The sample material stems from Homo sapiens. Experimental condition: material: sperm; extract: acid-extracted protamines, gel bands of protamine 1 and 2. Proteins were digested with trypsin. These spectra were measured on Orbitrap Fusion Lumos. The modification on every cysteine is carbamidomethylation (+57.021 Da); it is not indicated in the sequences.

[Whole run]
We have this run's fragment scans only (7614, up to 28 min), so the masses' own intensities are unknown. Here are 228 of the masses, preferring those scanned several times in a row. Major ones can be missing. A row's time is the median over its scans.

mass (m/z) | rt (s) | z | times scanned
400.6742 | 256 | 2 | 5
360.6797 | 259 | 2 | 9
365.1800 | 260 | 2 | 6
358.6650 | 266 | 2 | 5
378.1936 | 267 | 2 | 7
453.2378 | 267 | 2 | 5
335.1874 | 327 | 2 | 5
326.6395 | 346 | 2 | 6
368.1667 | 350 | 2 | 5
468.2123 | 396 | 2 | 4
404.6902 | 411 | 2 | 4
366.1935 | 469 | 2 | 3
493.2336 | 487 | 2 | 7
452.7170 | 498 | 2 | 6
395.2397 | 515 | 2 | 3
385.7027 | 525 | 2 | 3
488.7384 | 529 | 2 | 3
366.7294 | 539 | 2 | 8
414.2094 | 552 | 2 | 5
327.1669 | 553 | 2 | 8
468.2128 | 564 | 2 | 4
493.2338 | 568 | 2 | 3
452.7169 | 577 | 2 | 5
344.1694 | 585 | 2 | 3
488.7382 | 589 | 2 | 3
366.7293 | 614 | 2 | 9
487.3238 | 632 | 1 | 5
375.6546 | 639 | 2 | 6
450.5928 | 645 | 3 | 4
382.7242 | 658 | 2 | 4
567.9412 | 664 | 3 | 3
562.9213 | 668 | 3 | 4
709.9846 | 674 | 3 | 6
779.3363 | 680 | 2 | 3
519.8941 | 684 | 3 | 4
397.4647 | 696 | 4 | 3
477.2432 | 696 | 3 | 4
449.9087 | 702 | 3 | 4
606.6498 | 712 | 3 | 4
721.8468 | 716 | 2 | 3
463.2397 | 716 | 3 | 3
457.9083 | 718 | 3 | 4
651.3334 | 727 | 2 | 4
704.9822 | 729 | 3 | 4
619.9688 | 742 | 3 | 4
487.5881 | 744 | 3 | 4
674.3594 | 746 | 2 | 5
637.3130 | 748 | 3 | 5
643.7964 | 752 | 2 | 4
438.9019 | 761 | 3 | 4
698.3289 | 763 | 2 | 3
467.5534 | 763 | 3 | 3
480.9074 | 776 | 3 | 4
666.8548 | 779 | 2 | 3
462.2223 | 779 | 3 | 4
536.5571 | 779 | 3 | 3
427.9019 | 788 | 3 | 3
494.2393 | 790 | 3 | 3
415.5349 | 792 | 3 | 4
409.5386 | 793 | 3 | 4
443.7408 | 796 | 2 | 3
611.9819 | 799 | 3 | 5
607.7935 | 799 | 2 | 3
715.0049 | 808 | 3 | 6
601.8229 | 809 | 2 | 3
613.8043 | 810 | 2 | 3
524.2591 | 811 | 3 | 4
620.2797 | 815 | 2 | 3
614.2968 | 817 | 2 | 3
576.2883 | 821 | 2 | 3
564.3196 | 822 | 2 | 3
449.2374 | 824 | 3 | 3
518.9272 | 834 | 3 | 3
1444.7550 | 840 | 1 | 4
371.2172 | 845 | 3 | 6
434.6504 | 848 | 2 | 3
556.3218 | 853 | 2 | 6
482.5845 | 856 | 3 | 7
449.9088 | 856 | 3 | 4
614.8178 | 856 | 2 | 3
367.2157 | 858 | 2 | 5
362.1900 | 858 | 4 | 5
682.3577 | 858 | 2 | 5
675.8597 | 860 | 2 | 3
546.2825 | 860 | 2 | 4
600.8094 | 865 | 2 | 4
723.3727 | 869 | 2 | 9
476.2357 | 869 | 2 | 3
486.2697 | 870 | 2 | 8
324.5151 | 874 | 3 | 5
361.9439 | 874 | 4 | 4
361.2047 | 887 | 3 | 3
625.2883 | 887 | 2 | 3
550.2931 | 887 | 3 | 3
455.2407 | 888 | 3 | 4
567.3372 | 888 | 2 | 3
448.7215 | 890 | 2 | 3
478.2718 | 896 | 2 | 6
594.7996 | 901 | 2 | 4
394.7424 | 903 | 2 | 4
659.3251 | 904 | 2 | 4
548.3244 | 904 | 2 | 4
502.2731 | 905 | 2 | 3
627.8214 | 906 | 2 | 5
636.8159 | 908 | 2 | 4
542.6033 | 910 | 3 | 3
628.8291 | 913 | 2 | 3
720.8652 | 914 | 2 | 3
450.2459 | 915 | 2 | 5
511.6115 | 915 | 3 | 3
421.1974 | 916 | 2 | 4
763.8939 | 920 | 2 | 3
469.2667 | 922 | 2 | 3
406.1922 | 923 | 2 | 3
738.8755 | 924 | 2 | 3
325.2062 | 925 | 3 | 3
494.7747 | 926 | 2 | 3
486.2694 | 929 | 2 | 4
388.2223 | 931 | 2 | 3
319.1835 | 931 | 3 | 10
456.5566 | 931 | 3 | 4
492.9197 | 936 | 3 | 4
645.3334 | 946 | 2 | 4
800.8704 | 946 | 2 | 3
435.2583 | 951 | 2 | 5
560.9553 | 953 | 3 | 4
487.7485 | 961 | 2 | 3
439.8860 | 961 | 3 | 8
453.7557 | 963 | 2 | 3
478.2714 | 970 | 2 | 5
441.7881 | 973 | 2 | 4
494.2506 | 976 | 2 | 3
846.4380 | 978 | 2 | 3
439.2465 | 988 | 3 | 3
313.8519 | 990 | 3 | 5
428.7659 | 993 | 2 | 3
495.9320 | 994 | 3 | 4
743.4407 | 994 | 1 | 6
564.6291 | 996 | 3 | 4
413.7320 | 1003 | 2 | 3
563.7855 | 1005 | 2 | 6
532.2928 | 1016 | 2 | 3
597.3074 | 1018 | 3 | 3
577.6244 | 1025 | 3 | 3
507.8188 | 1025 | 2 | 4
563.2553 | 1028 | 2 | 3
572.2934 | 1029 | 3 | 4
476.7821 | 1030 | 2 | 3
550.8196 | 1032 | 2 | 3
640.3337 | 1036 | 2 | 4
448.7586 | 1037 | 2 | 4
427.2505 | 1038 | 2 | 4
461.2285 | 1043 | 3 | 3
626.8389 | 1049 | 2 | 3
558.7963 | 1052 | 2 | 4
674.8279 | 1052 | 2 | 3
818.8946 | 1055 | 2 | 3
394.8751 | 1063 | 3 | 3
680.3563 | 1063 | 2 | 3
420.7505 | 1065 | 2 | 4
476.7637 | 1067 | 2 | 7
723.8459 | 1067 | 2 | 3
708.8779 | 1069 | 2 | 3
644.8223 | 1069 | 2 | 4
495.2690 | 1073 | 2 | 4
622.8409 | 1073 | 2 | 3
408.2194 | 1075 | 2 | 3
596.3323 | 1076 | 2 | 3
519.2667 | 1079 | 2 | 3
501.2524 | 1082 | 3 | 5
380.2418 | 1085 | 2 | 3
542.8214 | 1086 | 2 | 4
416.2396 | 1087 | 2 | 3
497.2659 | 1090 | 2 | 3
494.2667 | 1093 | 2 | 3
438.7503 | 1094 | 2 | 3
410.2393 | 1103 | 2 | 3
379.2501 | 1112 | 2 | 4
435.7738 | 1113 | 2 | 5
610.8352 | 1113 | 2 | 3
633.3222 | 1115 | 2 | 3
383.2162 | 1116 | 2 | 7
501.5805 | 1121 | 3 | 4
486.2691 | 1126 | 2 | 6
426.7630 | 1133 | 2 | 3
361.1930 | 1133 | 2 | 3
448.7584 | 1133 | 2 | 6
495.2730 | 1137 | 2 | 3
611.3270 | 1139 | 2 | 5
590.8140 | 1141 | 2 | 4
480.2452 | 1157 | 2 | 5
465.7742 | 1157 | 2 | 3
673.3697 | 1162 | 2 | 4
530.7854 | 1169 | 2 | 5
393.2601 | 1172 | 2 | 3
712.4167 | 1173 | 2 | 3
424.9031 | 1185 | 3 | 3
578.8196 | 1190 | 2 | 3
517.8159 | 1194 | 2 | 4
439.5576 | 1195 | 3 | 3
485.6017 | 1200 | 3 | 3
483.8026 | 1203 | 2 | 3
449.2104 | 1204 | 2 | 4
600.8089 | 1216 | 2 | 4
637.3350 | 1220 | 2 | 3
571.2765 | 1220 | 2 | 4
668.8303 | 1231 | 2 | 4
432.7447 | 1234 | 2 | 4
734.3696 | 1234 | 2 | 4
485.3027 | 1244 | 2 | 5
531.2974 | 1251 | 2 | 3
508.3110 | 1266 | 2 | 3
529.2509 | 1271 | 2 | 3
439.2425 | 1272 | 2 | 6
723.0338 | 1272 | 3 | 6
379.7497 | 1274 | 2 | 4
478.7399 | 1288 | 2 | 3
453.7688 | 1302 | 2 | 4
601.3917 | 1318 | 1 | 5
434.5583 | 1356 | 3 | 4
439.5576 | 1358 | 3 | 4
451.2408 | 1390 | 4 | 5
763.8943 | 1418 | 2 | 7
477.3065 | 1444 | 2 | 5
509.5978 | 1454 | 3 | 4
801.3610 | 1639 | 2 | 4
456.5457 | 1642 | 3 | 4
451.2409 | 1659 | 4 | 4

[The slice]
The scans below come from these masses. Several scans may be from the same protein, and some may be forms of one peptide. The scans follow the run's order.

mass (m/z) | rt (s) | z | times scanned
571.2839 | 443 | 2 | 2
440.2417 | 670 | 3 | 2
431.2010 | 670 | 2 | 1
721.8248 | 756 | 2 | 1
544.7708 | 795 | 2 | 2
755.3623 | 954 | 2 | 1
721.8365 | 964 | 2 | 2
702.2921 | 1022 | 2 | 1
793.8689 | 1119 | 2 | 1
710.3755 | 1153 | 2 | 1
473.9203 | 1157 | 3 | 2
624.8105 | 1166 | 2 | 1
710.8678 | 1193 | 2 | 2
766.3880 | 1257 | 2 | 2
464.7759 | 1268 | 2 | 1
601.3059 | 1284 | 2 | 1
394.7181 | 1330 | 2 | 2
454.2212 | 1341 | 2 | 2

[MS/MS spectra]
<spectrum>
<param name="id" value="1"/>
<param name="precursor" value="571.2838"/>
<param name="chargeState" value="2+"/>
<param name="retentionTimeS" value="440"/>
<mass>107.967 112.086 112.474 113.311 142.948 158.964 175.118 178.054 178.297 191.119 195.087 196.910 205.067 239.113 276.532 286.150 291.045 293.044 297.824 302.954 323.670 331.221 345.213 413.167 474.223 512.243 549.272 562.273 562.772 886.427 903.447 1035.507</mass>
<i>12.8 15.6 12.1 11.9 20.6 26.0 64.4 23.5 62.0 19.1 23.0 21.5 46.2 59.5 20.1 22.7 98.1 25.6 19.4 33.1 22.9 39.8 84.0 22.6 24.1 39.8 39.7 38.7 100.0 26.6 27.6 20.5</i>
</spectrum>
Putative peptide: THGQSHYRR 90%
From: Protamine-2 (PRM2, P04554)
Labelled peaks:
175.118: y1
331.221: y2
903.447: y7
239.113: b2
886.427: y7-NH3
512.243: y8-NH3^2+
562.273: precursor-H2O^2+
562.772: precursor-NH3^2+
112.086: immonium R-NH3

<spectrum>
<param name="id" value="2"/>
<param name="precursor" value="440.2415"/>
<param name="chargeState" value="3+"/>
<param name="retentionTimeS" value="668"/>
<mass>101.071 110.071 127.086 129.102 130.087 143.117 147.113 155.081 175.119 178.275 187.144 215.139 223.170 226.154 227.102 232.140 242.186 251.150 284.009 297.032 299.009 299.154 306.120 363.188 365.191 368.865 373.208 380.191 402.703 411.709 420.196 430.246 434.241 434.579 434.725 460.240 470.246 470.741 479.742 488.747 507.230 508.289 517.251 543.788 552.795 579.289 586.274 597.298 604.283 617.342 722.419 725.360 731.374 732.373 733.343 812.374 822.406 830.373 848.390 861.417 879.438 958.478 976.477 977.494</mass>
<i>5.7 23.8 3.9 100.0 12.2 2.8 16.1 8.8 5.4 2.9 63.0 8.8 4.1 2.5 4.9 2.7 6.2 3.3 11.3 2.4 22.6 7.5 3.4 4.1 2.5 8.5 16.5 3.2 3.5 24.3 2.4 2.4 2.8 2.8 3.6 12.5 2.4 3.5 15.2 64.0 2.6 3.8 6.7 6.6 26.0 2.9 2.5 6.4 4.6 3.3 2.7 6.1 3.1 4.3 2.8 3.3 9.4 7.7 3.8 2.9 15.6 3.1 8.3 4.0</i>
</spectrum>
Putative peptide: TLKPGPGAHSPEK 99%
From: Ciliary microtubule associated protein 1A (CIMAP1A, Q96PU9)
Labelled peaks:
147.113: y1
373.208: y3
460.240: y4
597.298: y5
299.154: y5^2+
725.360: y7
363.188: y7^2+
822.406: y8
411.709: y8^2+
879.438: y9
976.477: y10
488.747: y10^2+
552.795: y11^2+
368.865: y11^3+
215.139: b2
722.419: b8
430.246: b9^2+
129.102: y1-H2O
130.087: y1-NH3
579.289: y5-H2O
402.703: y8-H2O^2+
861.417: y9-H2O
958.478: y10-H2O
479.742: y10-H2O^2+
543.788: y11-H2O^2+
187.144: a2
434.241: precursor-H2O^3+
127.086: internal PG-CO
155.081: internal PG
226.154: internal KP
227.102: internal PE
242.186: internal LK
380.191: internal PGPGA
517.251: internal PGPGAH
110.071: immonium H
434.579: precursor-H2O^3+ 13C

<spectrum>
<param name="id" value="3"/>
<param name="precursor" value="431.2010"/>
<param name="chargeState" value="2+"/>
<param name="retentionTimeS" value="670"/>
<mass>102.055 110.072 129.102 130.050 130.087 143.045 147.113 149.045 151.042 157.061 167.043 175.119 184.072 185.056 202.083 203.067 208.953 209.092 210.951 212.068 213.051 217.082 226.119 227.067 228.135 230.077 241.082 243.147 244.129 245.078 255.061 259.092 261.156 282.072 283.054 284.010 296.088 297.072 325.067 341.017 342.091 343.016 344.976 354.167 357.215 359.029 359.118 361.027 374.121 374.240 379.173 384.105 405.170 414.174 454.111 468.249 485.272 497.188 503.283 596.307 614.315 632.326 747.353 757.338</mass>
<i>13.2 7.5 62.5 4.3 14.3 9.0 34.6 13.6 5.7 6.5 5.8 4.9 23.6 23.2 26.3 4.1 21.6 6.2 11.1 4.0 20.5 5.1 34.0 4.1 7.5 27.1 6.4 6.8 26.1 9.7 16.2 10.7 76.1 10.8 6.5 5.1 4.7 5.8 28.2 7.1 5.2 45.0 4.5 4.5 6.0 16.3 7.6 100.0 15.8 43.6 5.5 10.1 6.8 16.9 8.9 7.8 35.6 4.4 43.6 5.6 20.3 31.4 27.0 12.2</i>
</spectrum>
Putative peptide: NDEELNK 99%
From: Histone H2A type 1-A (H2AC1, Q96QV6) (or a close relative)
Labelled peaks:
147.113: y1
261.156: y2
374.240: y3
503.283: y4
632.326: y5
747.353: y6
230.077: b2
359.118: b3
129.102: y1-H2O
130.087: y1-NH3
243.147: y2-H2O
244.129: y2-NH3
357.215: y3-NH3
485.272: y4-H2O
614.315: y5-H2O
212.068: b2-H2O
213.051: b2-NH3
342.091: b3-NH3
202.083: a2
217.082: internal DE-CO
227.067: internal DE-H2O
228.135: internal LN
241.082: internal EE-H2O
245.078: internal DE
259.092: internal EE
374.121: internal DEE
102.055: immonium E

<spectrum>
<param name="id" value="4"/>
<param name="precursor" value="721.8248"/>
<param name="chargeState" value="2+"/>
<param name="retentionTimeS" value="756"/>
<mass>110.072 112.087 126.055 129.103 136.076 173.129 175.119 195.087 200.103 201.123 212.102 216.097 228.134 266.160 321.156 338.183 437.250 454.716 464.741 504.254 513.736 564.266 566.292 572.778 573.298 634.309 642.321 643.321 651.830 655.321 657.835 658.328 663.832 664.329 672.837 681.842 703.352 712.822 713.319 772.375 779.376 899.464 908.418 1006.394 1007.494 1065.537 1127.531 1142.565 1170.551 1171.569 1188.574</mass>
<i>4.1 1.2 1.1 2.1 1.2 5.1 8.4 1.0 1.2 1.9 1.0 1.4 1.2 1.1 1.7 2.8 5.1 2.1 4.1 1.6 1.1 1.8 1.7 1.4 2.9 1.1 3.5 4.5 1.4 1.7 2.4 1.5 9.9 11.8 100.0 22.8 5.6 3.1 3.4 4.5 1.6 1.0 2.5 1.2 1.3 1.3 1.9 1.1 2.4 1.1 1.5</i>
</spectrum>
Putative peptide: SLSERS(ph)HEVYR 99%
From: Protamine-2 (PRM2, P04554)
Labelled peaks:
175.119: y1
338.183: y2
437.250: y3
566.292: y4
703.352: y5
201.123: b2
573.298: b5
1006.394: b8
321.156: y2-NH3
772.375: y6-H3PO4
464.741: y7-H3PO4^2+
572.778: y9-H3PO4^2+
642.321: b6-H3PO4
779.376: b7-H3PO4
908.418: b8-H3PO4
454.716: b8-H3PO4^2+
1007.494: b9-H3PO4
504.254: b9-H3PO4^2+
1170.551: b10-H3PO4
173.129: a2
672.837: precursor-H3PO4^2+
712.822: precursor-H2O^2+
713.319: precursor-NH3^2+
110.072: immonium H
112.087: immonium R-NH3
136.076: immonium Y

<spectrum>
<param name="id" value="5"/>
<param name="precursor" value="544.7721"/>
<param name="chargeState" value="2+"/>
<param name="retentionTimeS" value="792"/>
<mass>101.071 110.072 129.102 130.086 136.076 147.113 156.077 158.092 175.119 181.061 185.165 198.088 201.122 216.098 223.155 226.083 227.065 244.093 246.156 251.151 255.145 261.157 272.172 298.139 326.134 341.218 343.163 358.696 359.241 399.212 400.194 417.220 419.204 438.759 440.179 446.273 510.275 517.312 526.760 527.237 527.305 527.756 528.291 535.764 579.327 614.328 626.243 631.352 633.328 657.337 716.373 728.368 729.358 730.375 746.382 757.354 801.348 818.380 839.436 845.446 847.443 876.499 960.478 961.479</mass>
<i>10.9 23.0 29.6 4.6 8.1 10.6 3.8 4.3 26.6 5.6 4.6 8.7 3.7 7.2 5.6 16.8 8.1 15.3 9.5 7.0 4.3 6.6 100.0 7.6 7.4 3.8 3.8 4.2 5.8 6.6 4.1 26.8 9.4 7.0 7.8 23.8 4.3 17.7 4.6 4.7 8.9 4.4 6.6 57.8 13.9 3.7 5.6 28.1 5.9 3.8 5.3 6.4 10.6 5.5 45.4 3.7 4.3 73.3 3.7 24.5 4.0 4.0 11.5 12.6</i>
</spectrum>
Putative peptide: QDVDNASLAR 99%
From: Vimentin (VIM, P08670)
Labelled peaks:
175.119: y1
246.156: y2
359.241: y3
446.273: y4
517.312: y5
631.352: y6
746.382: y7
845.446: y8
960.478: y9
244.093: b2
343.163: b3
158.092: y1-NH3
614.328: y6-NH3
728.368: y7-H2O
729.358: y7-NH3
226.083: b2-H2O
227.065: b2-NH3
326.134: b3-NH3
440.179: b4-H2O
626.243: b6-NH3
101.071: a1
216.098: a2
535.764: precursor-H2O^2+
201.122: internal SL
961.479: y9 13C

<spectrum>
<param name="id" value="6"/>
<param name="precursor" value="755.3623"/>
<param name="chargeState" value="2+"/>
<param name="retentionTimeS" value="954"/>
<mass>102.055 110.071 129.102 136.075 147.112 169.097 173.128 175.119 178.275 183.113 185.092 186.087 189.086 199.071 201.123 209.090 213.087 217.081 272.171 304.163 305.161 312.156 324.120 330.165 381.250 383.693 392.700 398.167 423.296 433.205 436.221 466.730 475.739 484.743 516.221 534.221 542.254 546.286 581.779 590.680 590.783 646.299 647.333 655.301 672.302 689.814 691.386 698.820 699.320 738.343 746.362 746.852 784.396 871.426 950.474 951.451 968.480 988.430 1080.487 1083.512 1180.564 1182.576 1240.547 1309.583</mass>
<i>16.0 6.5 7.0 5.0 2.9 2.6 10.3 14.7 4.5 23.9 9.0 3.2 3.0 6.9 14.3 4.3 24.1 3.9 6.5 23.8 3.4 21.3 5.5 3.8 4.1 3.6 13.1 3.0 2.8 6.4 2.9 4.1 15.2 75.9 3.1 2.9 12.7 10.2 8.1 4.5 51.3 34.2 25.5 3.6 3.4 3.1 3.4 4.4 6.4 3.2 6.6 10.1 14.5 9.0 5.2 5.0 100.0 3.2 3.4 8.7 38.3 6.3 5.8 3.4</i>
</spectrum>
Putative peptide: LSEPDPSHTLEER 99%
From: SPARC-related modular calcium-binding protein 2 (SMOC2, Q9H3U7)
Labelled peaks:
175.119: y1
304.163: y2
433.205: y3
546.286: y4
647.333: y5
784.396: y6
392.700: y6^2+
871.426: y7
436.221: y7^2+
968.480: y8
484.743: y8^2+
1083.512: y9
1180.564: y10
590.783: y10^2+
1309.583: y11
655.301: y11^2+
698.820: y12^2+
201.123: b2
330.165: b3
542.254: b5
383.693: y6-H2O^2+
950.474: y8-H2O
951.451: y8-NH3
475.739: y8-H2O^2+
581.779: y10-H2O^2+
646.299: y11-H2O^2+
689.814: y12-H2O^2+
183.113: b2-H2O
312.156: b3-H2O
173.128: a2
746.362: precursor-H2O^2+
746.852: precursor-NH3^2+
185.092: internal PS
189.086: internal SE-CO
199.071: internal SE-H2O
213.087: internal PD
217.081: internal SE
102.055: immonium E
110.071: immonium H
699.320: y12^2+ 13C

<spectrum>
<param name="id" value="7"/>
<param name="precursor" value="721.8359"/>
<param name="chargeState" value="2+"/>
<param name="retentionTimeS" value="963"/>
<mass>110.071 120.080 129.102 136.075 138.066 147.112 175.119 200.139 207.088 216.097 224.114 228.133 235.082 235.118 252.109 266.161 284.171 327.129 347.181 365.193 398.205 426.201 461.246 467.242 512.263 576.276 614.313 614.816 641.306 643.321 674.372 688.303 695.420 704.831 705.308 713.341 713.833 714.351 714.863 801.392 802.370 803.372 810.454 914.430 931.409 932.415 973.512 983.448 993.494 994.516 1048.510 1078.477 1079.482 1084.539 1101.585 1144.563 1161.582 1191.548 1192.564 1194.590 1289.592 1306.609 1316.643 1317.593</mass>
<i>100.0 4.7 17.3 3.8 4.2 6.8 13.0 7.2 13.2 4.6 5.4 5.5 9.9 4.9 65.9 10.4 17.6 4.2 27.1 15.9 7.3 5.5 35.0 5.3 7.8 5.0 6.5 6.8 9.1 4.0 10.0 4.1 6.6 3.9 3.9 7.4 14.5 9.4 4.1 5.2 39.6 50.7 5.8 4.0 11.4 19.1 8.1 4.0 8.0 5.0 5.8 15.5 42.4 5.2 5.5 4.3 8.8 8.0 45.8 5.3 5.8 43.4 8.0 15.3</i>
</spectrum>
Putative peptide: HNLFEPEDTGQR 99%
From: Kallikrein-2 (KLK2, P20151)
Labelled peaks:
175.119: y1
461.246: y4
576.276: y5
705.308: y6
802.370: y7
931.409: y8
1078.477: y9
1191.548: y10
252.109: b2
365.193: b3
512.263: b4
641.306: b5
235.082: b2-NH3
347.181: b3-H2O
224.114: a2
200.139: internal NL-CO
228.133: internal NL
110.071: immonium H
120.080: immonium F

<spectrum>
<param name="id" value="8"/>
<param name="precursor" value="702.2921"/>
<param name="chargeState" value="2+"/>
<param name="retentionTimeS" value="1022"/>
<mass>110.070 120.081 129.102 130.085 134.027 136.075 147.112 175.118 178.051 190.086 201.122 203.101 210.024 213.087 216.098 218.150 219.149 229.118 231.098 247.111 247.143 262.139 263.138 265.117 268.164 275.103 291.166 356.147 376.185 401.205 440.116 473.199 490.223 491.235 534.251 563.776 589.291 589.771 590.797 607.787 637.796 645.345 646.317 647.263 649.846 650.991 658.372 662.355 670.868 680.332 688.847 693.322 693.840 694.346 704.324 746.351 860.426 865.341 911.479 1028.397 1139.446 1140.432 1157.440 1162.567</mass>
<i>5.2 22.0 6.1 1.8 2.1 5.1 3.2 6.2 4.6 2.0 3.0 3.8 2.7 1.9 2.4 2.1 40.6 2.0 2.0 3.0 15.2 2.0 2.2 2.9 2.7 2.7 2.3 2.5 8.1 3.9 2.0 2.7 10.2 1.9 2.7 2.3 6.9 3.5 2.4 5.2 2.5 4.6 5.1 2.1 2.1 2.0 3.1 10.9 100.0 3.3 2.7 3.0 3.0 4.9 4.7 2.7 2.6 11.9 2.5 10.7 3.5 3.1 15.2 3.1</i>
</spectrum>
Putative peptide: no confident match

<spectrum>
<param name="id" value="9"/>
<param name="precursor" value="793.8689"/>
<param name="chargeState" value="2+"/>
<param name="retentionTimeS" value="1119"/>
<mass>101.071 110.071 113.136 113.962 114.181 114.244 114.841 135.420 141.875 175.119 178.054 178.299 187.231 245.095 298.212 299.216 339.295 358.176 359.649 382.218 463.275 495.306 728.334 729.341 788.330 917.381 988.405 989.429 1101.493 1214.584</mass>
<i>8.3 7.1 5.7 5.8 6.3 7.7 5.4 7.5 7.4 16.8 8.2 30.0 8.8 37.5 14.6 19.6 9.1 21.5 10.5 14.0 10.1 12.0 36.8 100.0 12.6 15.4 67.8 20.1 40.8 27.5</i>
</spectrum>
Putative peptide: GAPM(ox)LLAEN(deam)CSPGPR 75%
From: Ciliary microtubule associated protein 1A (CIMAP1A, Q96PU9), if the peptide is right
Labelled peaks:
175.119: y1
788.330: y7
917.381: y8
988.405: y9
1101.493: y10
1214.584: y11
101.071: a2
298.212: internal LLA
358.176: internal PM(ox)L

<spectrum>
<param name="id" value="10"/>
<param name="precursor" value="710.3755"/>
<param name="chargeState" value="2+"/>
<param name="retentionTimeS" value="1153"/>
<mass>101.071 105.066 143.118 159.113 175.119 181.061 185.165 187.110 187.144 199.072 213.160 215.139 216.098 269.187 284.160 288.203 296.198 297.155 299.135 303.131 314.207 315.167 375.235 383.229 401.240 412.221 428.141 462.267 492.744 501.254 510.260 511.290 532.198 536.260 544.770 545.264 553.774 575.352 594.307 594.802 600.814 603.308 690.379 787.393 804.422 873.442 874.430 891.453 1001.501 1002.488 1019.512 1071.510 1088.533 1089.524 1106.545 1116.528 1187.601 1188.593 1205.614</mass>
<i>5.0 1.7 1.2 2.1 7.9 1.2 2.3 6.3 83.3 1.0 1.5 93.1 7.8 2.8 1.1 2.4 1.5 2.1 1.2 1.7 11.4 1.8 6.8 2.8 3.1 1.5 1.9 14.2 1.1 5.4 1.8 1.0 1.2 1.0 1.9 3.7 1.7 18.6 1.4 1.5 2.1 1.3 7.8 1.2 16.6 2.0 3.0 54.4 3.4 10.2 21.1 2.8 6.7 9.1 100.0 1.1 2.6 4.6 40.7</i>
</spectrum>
Putative peptide: TLVSQSNDLSSLR 99%
From: Sperm acrosome-associated protein 9 (SPACA9, Q96E40)
Labelled peaks:
175.119: y1
288.203: y2
375.235: y3
462.267: y4
575.352: y5
690.379: y6
804.422: y7
891.453: y8
1019.512: y9
510.260: y9^2+
1106.545: y10
553.774: y10^2+
1205.614: y11
603.308: y11^2+
215.139: b2
314.207: b3
401.240: b4
787.393: y7-NH3
873.442: y8-H2O
874.430: y8-NH3
1001.501: y9-H2O
1002.488: y9-NH3
501.254: y9-H2O^2+
1088.533: y10-H2O
1089.524: y10-NH3
544.770: y10-H2O^2+
545.264: y10-NH3^2+
1187.601: y11-H2O
1188.593: y11-NH3
594.307: y11-H2O^2+
594.802: y11-NH3^2+
296.198: b3-H2O
383.229: b4-H2O
511.290: b5-H2O
187.144: a2
185.165: internal LV-CO
213.160: internal LV
216.098: internal SQ
297.155: internal VSQ-H2O
303.131: internal SQS
315.167: internal VSQ
101.071: immonium Q

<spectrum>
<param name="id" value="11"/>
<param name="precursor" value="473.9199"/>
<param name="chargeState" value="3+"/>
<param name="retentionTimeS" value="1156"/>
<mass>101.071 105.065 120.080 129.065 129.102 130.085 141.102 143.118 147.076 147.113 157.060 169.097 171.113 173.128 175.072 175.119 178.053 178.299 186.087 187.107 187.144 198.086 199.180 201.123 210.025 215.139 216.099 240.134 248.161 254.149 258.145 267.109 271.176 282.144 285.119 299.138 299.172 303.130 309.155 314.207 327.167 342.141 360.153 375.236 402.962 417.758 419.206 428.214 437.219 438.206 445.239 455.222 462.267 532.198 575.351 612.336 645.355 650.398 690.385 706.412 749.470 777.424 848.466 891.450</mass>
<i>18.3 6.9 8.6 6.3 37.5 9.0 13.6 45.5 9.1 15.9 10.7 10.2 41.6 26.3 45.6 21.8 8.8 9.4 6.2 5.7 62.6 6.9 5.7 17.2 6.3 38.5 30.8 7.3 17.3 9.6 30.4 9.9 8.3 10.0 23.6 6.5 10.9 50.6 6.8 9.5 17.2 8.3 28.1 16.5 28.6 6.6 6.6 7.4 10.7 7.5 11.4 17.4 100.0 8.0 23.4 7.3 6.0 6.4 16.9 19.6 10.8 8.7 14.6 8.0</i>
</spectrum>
The same neutral mass as scan 10, in a different charge state and at about the same time. The peaks in common include scan 10's b2, b3, y1, y3, y4, y5 and y8.
Putative peptide: TLVSQSNDLSSLR 99%
From: Sperm acrosome-associated protein 9 (SPACA9, Q96E40)
Labelled peaks:
175.119: y1
375.236: y3
462.267: y4
575.351: y5
891.450: y8
215.139: b2
314.207: b3
271.176: y2-NH3
445.239: y4-NH3
187.144: a2
285.119: internal SQS-H2O
303.130: internal SQS
101.071: immonium Q

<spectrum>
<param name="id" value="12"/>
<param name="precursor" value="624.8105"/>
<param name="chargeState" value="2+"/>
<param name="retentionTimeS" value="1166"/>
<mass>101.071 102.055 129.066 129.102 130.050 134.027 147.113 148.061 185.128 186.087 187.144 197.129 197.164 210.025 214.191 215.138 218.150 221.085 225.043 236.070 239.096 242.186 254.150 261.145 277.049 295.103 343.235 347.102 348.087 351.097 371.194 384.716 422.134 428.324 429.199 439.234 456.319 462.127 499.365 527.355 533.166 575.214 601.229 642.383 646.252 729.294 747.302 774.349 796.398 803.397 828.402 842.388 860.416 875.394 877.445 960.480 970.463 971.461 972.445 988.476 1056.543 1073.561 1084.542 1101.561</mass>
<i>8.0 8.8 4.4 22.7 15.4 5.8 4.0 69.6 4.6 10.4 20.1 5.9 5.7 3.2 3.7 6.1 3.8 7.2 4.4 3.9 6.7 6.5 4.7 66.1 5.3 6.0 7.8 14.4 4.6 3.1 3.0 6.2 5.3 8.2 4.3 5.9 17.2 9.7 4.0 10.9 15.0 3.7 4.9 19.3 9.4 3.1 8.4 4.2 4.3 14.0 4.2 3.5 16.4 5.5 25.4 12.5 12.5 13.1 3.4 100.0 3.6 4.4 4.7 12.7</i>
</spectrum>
Putative peptide: KITIADCGQ(deam)LE 50%
From: Peptidyl-prolyl cis-trans isomerase A (PPIA, P62937), if the peptide is right
Labelled peaks:
148.061: y1
261.145: y2
242.186: b2
343.235: b3
456.319: b4
527.355: b5
642.383: b6
988.476: b9
1101.561: b10
130.050: y1-H2O
429.199: y4-H2O
970.463: b9-H2O
1084.542: b10-NH3
214.191: a2
428.324: a4
960.480: a9
1073.561: a10
185.128: internal IA
187.144: internal IT-CO
197.129: internal IT-H2O
215.138: internal IT
347.102: internal ADC
462.127: internal DCGQ(deam)
102.055: immonium E
971.461: b9-H2O 13C

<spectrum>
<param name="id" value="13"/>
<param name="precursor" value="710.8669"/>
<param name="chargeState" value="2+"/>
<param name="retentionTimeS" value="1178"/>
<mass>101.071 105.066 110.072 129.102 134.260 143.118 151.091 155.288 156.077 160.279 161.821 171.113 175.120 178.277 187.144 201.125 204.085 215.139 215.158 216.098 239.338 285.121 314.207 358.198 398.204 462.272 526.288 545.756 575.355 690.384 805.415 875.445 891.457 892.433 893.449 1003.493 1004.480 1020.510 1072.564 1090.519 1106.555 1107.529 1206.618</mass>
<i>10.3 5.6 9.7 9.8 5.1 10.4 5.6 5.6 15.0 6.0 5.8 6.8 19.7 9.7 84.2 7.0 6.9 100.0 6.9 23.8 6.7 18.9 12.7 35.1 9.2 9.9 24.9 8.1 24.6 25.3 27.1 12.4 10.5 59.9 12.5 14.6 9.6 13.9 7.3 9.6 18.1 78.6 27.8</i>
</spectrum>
Relative to scan 11, the neutral mass is about 0.98 Da heavier. Recurring here: scan 11's b2, b3, y1, y4 and y5. Moved by the same mass: scan 11's y8 to 892.433.
Putative peptide: TLVSQSN(deam)DLSSLR 99%
From: Sperm acrosome-associated protein 9 (SPACA9, Q96E40)
Labelled peaks:
175.120: y1
462.272: y4
575.355: y5
690.384: y6
805.415: y7
892.433: y8
1020.510: y9
1107.529: y10
1206.618: y11
215.139: b2
314.207: b3
1003.493: y9-NH3
1090.519: y10-NH3
545.756: y10-NH3^2+
187.144: a2
201.125: internal LS
216.098: internal SQ
101.071: immonium Q

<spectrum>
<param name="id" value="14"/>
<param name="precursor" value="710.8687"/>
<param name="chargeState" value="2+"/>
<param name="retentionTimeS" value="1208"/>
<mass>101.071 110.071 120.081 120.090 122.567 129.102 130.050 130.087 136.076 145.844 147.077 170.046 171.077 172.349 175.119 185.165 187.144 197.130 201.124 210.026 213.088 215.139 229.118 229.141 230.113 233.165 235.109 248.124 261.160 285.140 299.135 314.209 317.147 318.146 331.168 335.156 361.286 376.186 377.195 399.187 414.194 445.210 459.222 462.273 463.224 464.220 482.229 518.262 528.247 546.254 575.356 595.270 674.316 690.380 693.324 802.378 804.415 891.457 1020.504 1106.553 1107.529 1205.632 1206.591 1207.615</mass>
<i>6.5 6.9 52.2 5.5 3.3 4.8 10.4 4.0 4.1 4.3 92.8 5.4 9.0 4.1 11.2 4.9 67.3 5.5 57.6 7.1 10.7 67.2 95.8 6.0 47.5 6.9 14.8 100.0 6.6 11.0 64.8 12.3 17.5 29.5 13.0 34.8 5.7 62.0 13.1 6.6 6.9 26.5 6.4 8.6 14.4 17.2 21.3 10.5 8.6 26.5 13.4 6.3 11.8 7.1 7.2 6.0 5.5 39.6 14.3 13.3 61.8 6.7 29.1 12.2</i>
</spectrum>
The same precursor as scan 13. A modification may sit on another residue here, which would move the fragments between the two sites. The peaks in common include scan 13's b3, y1, y4, y5, y6, y9, y10 and y11.
Putative peptide: TLVSQ(deam)SNDLSSLR 99%
From: Sperm acrosome-associated protein 9 (SPACA9, Q96E40)
Labelled peaks:
175.119: y1
462.273: y4
575.356: y5
690.380: y6
804.415: y7
891.457: y8
1020.504: y9
1107.529: y10
1206.591: y11
215.139: b2
314.209: b3
197.130: b2-H2O
187.144: a2

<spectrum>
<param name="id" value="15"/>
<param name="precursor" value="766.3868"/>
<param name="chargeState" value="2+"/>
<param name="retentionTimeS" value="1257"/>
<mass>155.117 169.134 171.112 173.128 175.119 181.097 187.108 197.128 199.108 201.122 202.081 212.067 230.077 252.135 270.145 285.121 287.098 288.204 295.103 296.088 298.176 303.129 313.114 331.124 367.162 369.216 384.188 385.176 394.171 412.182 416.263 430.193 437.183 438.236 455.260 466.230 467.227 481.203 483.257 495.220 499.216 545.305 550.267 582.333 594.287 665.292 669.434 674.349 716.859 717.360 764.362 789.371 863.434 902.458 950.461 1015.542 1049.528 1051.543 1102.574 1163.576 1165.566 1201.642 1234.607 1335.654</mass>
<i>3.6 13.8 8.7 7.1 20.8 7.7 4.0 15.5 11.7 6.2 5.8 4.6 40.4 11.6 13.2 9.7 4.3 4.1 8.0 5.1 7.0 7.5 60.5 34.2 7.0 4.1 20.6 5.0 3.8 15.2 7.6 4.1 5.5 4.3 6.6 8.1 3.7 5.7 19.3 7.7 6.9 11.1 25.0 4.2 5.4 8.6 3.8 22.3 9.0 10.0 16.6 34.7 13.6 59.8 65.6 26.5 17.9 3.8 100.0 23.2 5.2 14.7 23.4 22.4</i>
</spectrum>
Putative peptide: DNTVSIIDEEQLR 99%
From: Cylicin-2 (CYLC2, Q14093)
Labelled peaks:
175.119: y1
288.204: y2
416.263: y3
545.305: y4
674.349: y5
789.371: y6
902.458: y7
1015.542: y8
1102.574: y9
1201.642: y10
230.077: b2
331.124: b3
430.193: b4
212.067: b2-H2O
313.114: b3-H2O
412.182: b4-H2O
499.216: b5-H2O
202.081: a2
303.129: a3
173.128: internal TV-CO
187.108: internal VS
201.122: internal TV

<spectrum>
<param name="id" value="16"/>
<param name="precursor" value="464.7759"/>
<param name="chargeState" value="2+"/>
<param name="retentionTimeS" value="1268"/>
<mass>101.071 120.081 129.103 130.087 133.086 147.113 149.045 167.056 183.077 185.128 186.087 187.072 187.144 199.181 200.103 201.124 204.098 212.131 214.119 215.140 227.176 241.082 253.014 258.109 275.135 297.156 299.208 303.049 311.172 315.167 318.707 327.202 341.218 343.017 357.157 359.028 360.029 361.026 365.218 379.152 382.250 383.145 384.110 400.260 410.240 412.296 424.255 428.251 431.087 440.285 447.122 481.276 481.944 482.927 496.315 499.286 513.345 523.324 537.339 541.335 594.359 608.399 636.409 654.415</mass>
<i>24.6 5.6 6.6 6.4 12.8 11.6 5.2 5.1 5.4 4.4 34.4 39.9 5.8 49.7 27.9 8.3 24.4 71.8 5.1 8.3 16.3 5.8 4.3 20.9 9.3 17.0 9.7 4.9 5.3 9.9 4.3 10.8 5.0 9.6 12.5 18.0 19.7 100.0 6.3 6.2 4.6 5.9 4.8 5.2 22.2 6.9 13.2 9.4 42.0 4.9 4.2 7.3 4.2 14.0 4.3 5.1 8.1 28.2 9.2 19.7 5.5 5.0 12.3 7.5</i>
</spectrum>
Putative peptide: LLGGVTIAQG 99%
From: Histone H2A type 1-A (H2AC1, Q96QV6) (or a close relative)
Labelled peaks:
204.098: y2
275.135: y3
227.176: b2
341.218: b4
440.285: b5
541.335: b6
654.415: b7
186.087: y2-H2O
187.072: y2-NH3
258.109: y3-NH3
523.324: b6-H2O
636.409: b7-H2O
199.181: a2
214.119: internal GGV
315.167: internal GGVT
327.202: internal LGGV
101.071: immonium Q

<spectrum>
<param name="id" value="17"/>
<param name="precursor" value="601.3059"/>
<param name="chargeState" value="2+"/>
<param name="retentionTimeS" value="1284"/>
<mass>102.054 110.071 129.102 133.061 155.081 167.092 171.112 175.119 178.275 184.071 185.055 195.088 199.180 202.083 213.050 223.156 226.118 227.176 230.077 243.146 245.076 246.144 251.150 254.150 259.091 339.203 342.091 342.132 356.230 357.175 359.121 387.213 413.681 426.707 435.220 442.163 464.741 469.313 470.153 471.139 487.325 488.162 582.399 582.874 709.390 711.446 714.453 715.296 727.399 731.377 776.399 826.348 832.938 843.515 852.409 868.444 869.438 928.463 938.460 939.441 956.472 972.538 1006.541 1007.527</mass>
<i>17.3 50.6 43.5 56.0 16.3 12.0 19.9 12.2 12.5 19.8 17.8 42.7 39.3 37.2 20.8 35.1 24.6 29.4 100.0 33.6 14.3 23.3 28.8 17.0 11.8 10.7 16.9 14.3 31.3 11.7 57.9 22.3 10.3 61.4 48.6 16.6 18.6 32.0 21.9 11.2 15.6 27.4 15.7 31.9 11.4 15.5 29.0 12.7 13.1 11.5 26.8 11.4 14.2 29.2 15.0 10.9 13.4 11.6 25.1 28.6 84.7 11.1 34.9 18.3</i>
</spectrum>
Against scan 3, the neutral mass is about 340.21 Da heavier. The peaks in common include scan 3's b2 and b3. Moved by the same mass: that scan's y1 to 487.325 (y5 here), y3 to 714.453 (y7 here), y5 to 972.538 (y9 here).
Putative peptide: NDEELNKLLGG 99%
From: Histone H2A type 1-A (H2AC1, Q96QV6) (or a close relative)
Labelled peaks:
133.061: y2
246.144: y3
487.325: y5
714.453: y7
972.538: y9
230.077: b2
359.121: b3
488.162: b4
715.296: b6
956.472: b8
213.050: b2-NH3
342.091: b3-NH3
470.153: b4-H2O
471.139: b4-NH3
413.681: b7-NH3^2+
938.460: b8-H2O
939.441: b8-NH3
202.083: a2
356.230: internal LNK
357.175: internal ELN
469.313: internal LNKL
102.054: immonium E

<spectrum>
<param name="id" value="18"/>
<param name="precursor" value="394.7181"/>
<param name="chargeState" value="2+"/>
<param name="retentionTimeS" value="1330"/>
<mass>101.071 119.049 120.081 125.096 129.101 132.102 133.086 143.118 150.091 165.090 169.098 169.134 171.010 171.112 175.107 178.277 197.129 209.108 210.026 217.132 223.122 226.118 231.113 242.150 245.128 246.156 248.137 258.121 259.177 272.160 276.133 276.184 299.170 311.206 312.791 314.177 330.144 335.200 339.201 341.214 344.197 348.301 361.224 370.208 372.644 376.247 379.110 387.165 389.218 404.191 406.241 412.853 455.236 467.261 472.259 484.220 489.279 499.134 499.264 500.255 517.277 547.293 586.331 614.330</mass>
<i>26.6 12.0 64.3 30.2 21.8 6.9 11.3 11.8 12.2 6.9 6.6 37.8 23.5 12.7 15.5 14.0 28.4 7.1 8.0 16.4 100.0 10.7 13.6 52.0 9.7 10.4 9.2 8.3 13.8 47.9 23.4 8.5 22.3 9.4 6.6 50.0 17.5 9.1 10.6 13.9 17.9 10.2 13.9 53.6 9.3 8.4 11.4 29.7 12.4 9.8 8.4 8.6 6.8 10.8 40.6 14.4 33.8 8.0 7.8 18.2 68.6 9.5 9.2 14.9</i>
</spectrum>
Putative peptide: AGLQFPVG 90%
From: Histone H2A type 1-A (H2AC1, Q96QV6) (or a close relative)
Labelled peaks:
175.107: y2
272.160: y3
547.293: y5
242.150: b3
370.208: b4
517.277: b5
614.330: b6
499.264: b5-H2O
500.255: b5-NH3
101.071: a2
489.279: a5
586.331: a6
299.170: internal GLQ
344.197: internal FPV
389.218: internal LQF
472.259: internal QFPV
120.081: immonium F

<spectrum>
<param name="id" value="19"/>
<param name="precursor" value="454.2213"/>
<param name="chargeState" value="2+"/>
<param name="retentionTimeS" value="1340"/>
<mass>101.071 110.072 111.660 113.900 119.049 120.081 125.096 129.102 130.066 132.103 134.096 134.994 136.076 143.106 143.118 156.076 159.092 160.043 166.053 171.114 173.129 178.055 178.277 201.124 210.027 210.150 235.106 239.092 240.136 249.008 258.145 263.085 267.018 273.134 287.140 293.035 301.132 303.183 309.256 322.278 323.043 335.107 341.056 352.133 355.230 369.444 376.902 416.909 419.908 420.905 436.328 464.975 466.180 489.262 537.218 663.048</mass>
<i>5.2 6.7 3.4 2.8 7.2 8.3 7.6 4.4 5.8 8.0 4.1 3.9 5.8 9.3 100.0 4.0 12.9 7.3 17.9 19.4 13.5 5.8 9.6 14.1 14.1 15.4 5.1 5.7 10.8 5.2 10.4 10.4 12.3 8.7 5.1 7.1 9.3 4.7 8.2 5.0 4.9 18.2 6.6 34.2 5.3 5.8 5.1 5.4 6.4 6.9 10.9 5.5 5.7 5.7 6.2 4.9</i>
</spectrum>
Putative peptide: GISLANWM(ox) 98%
From: Lysozyme C (LYZ, P61626)
Labelled peaks:
166.053: y1
352.133: y2
466.180: y3
537.218: y4
171.114: b2
258.145: b3
240.136: b3-H2O
143.118: a2
159.092: immonium W

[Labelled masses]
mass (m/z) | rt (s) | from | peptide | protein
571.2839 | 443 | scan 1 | THGQSHYRR | PRM2
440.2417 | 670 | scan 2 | TLKPGPGAHSPEK | CIMAP1A
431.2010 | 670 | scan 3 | NDEELNK | H2AC1 (or a close relative)
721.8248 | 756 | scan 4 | SLSERS(ph)HEVYR | PRM2
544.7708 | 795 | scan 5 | QDVDNASLAR | VIM
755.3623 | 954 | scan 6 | LSEPDPSHTLEER | SMOC2
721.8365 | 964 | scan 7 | HNLFEPEDTGQR | KLK2
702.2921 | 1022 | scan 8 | not assigned | -
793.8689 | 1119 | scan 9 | GAPM(ox)LLAEN(deam)CSPGPR (uncertain) | CIMAP1A, if the peptide is right
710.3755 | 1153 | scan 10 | TLVSQSNDLSSLR | SPACA9
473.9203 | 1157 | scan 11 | TLVSQSNDLSSLR | SPACA9
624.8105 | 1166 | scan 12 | KITIADCGQ(deam)LE (only a guess) | PPIA, if the peptide is right
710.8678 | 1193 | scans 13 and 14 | TLVSQ(deam)SNDLSSLR | SPACA9
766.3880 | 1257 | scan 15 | DNTVSIIDEEQLR | CYLC2
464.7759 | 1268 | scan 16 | LLGGVTIAQG | H2AC1 (or a close relative)
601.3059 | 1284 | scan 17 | NDEELNKLLGG | H2AC1 (or a close relative)
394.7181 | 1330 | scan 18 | AGLQFPVG | H2AC1 (or a close relative)
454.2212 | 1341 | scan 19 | GISLANWM(ox) | LYZ

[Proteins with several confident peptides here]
- Scans 1 and 4: 2 peptides of Protamine-2 (PRM2, P04554). These scans cover residues 8-18 and 47-55 of its 102 residues.
- Scans 3, 16, 17 and 18: 4 peptides of Histone H2A type 1-A (H2AC1, Q96QV6). These scans cover residues 22-29 and 90-106 of its 131 residues. Each could also come from a close relative.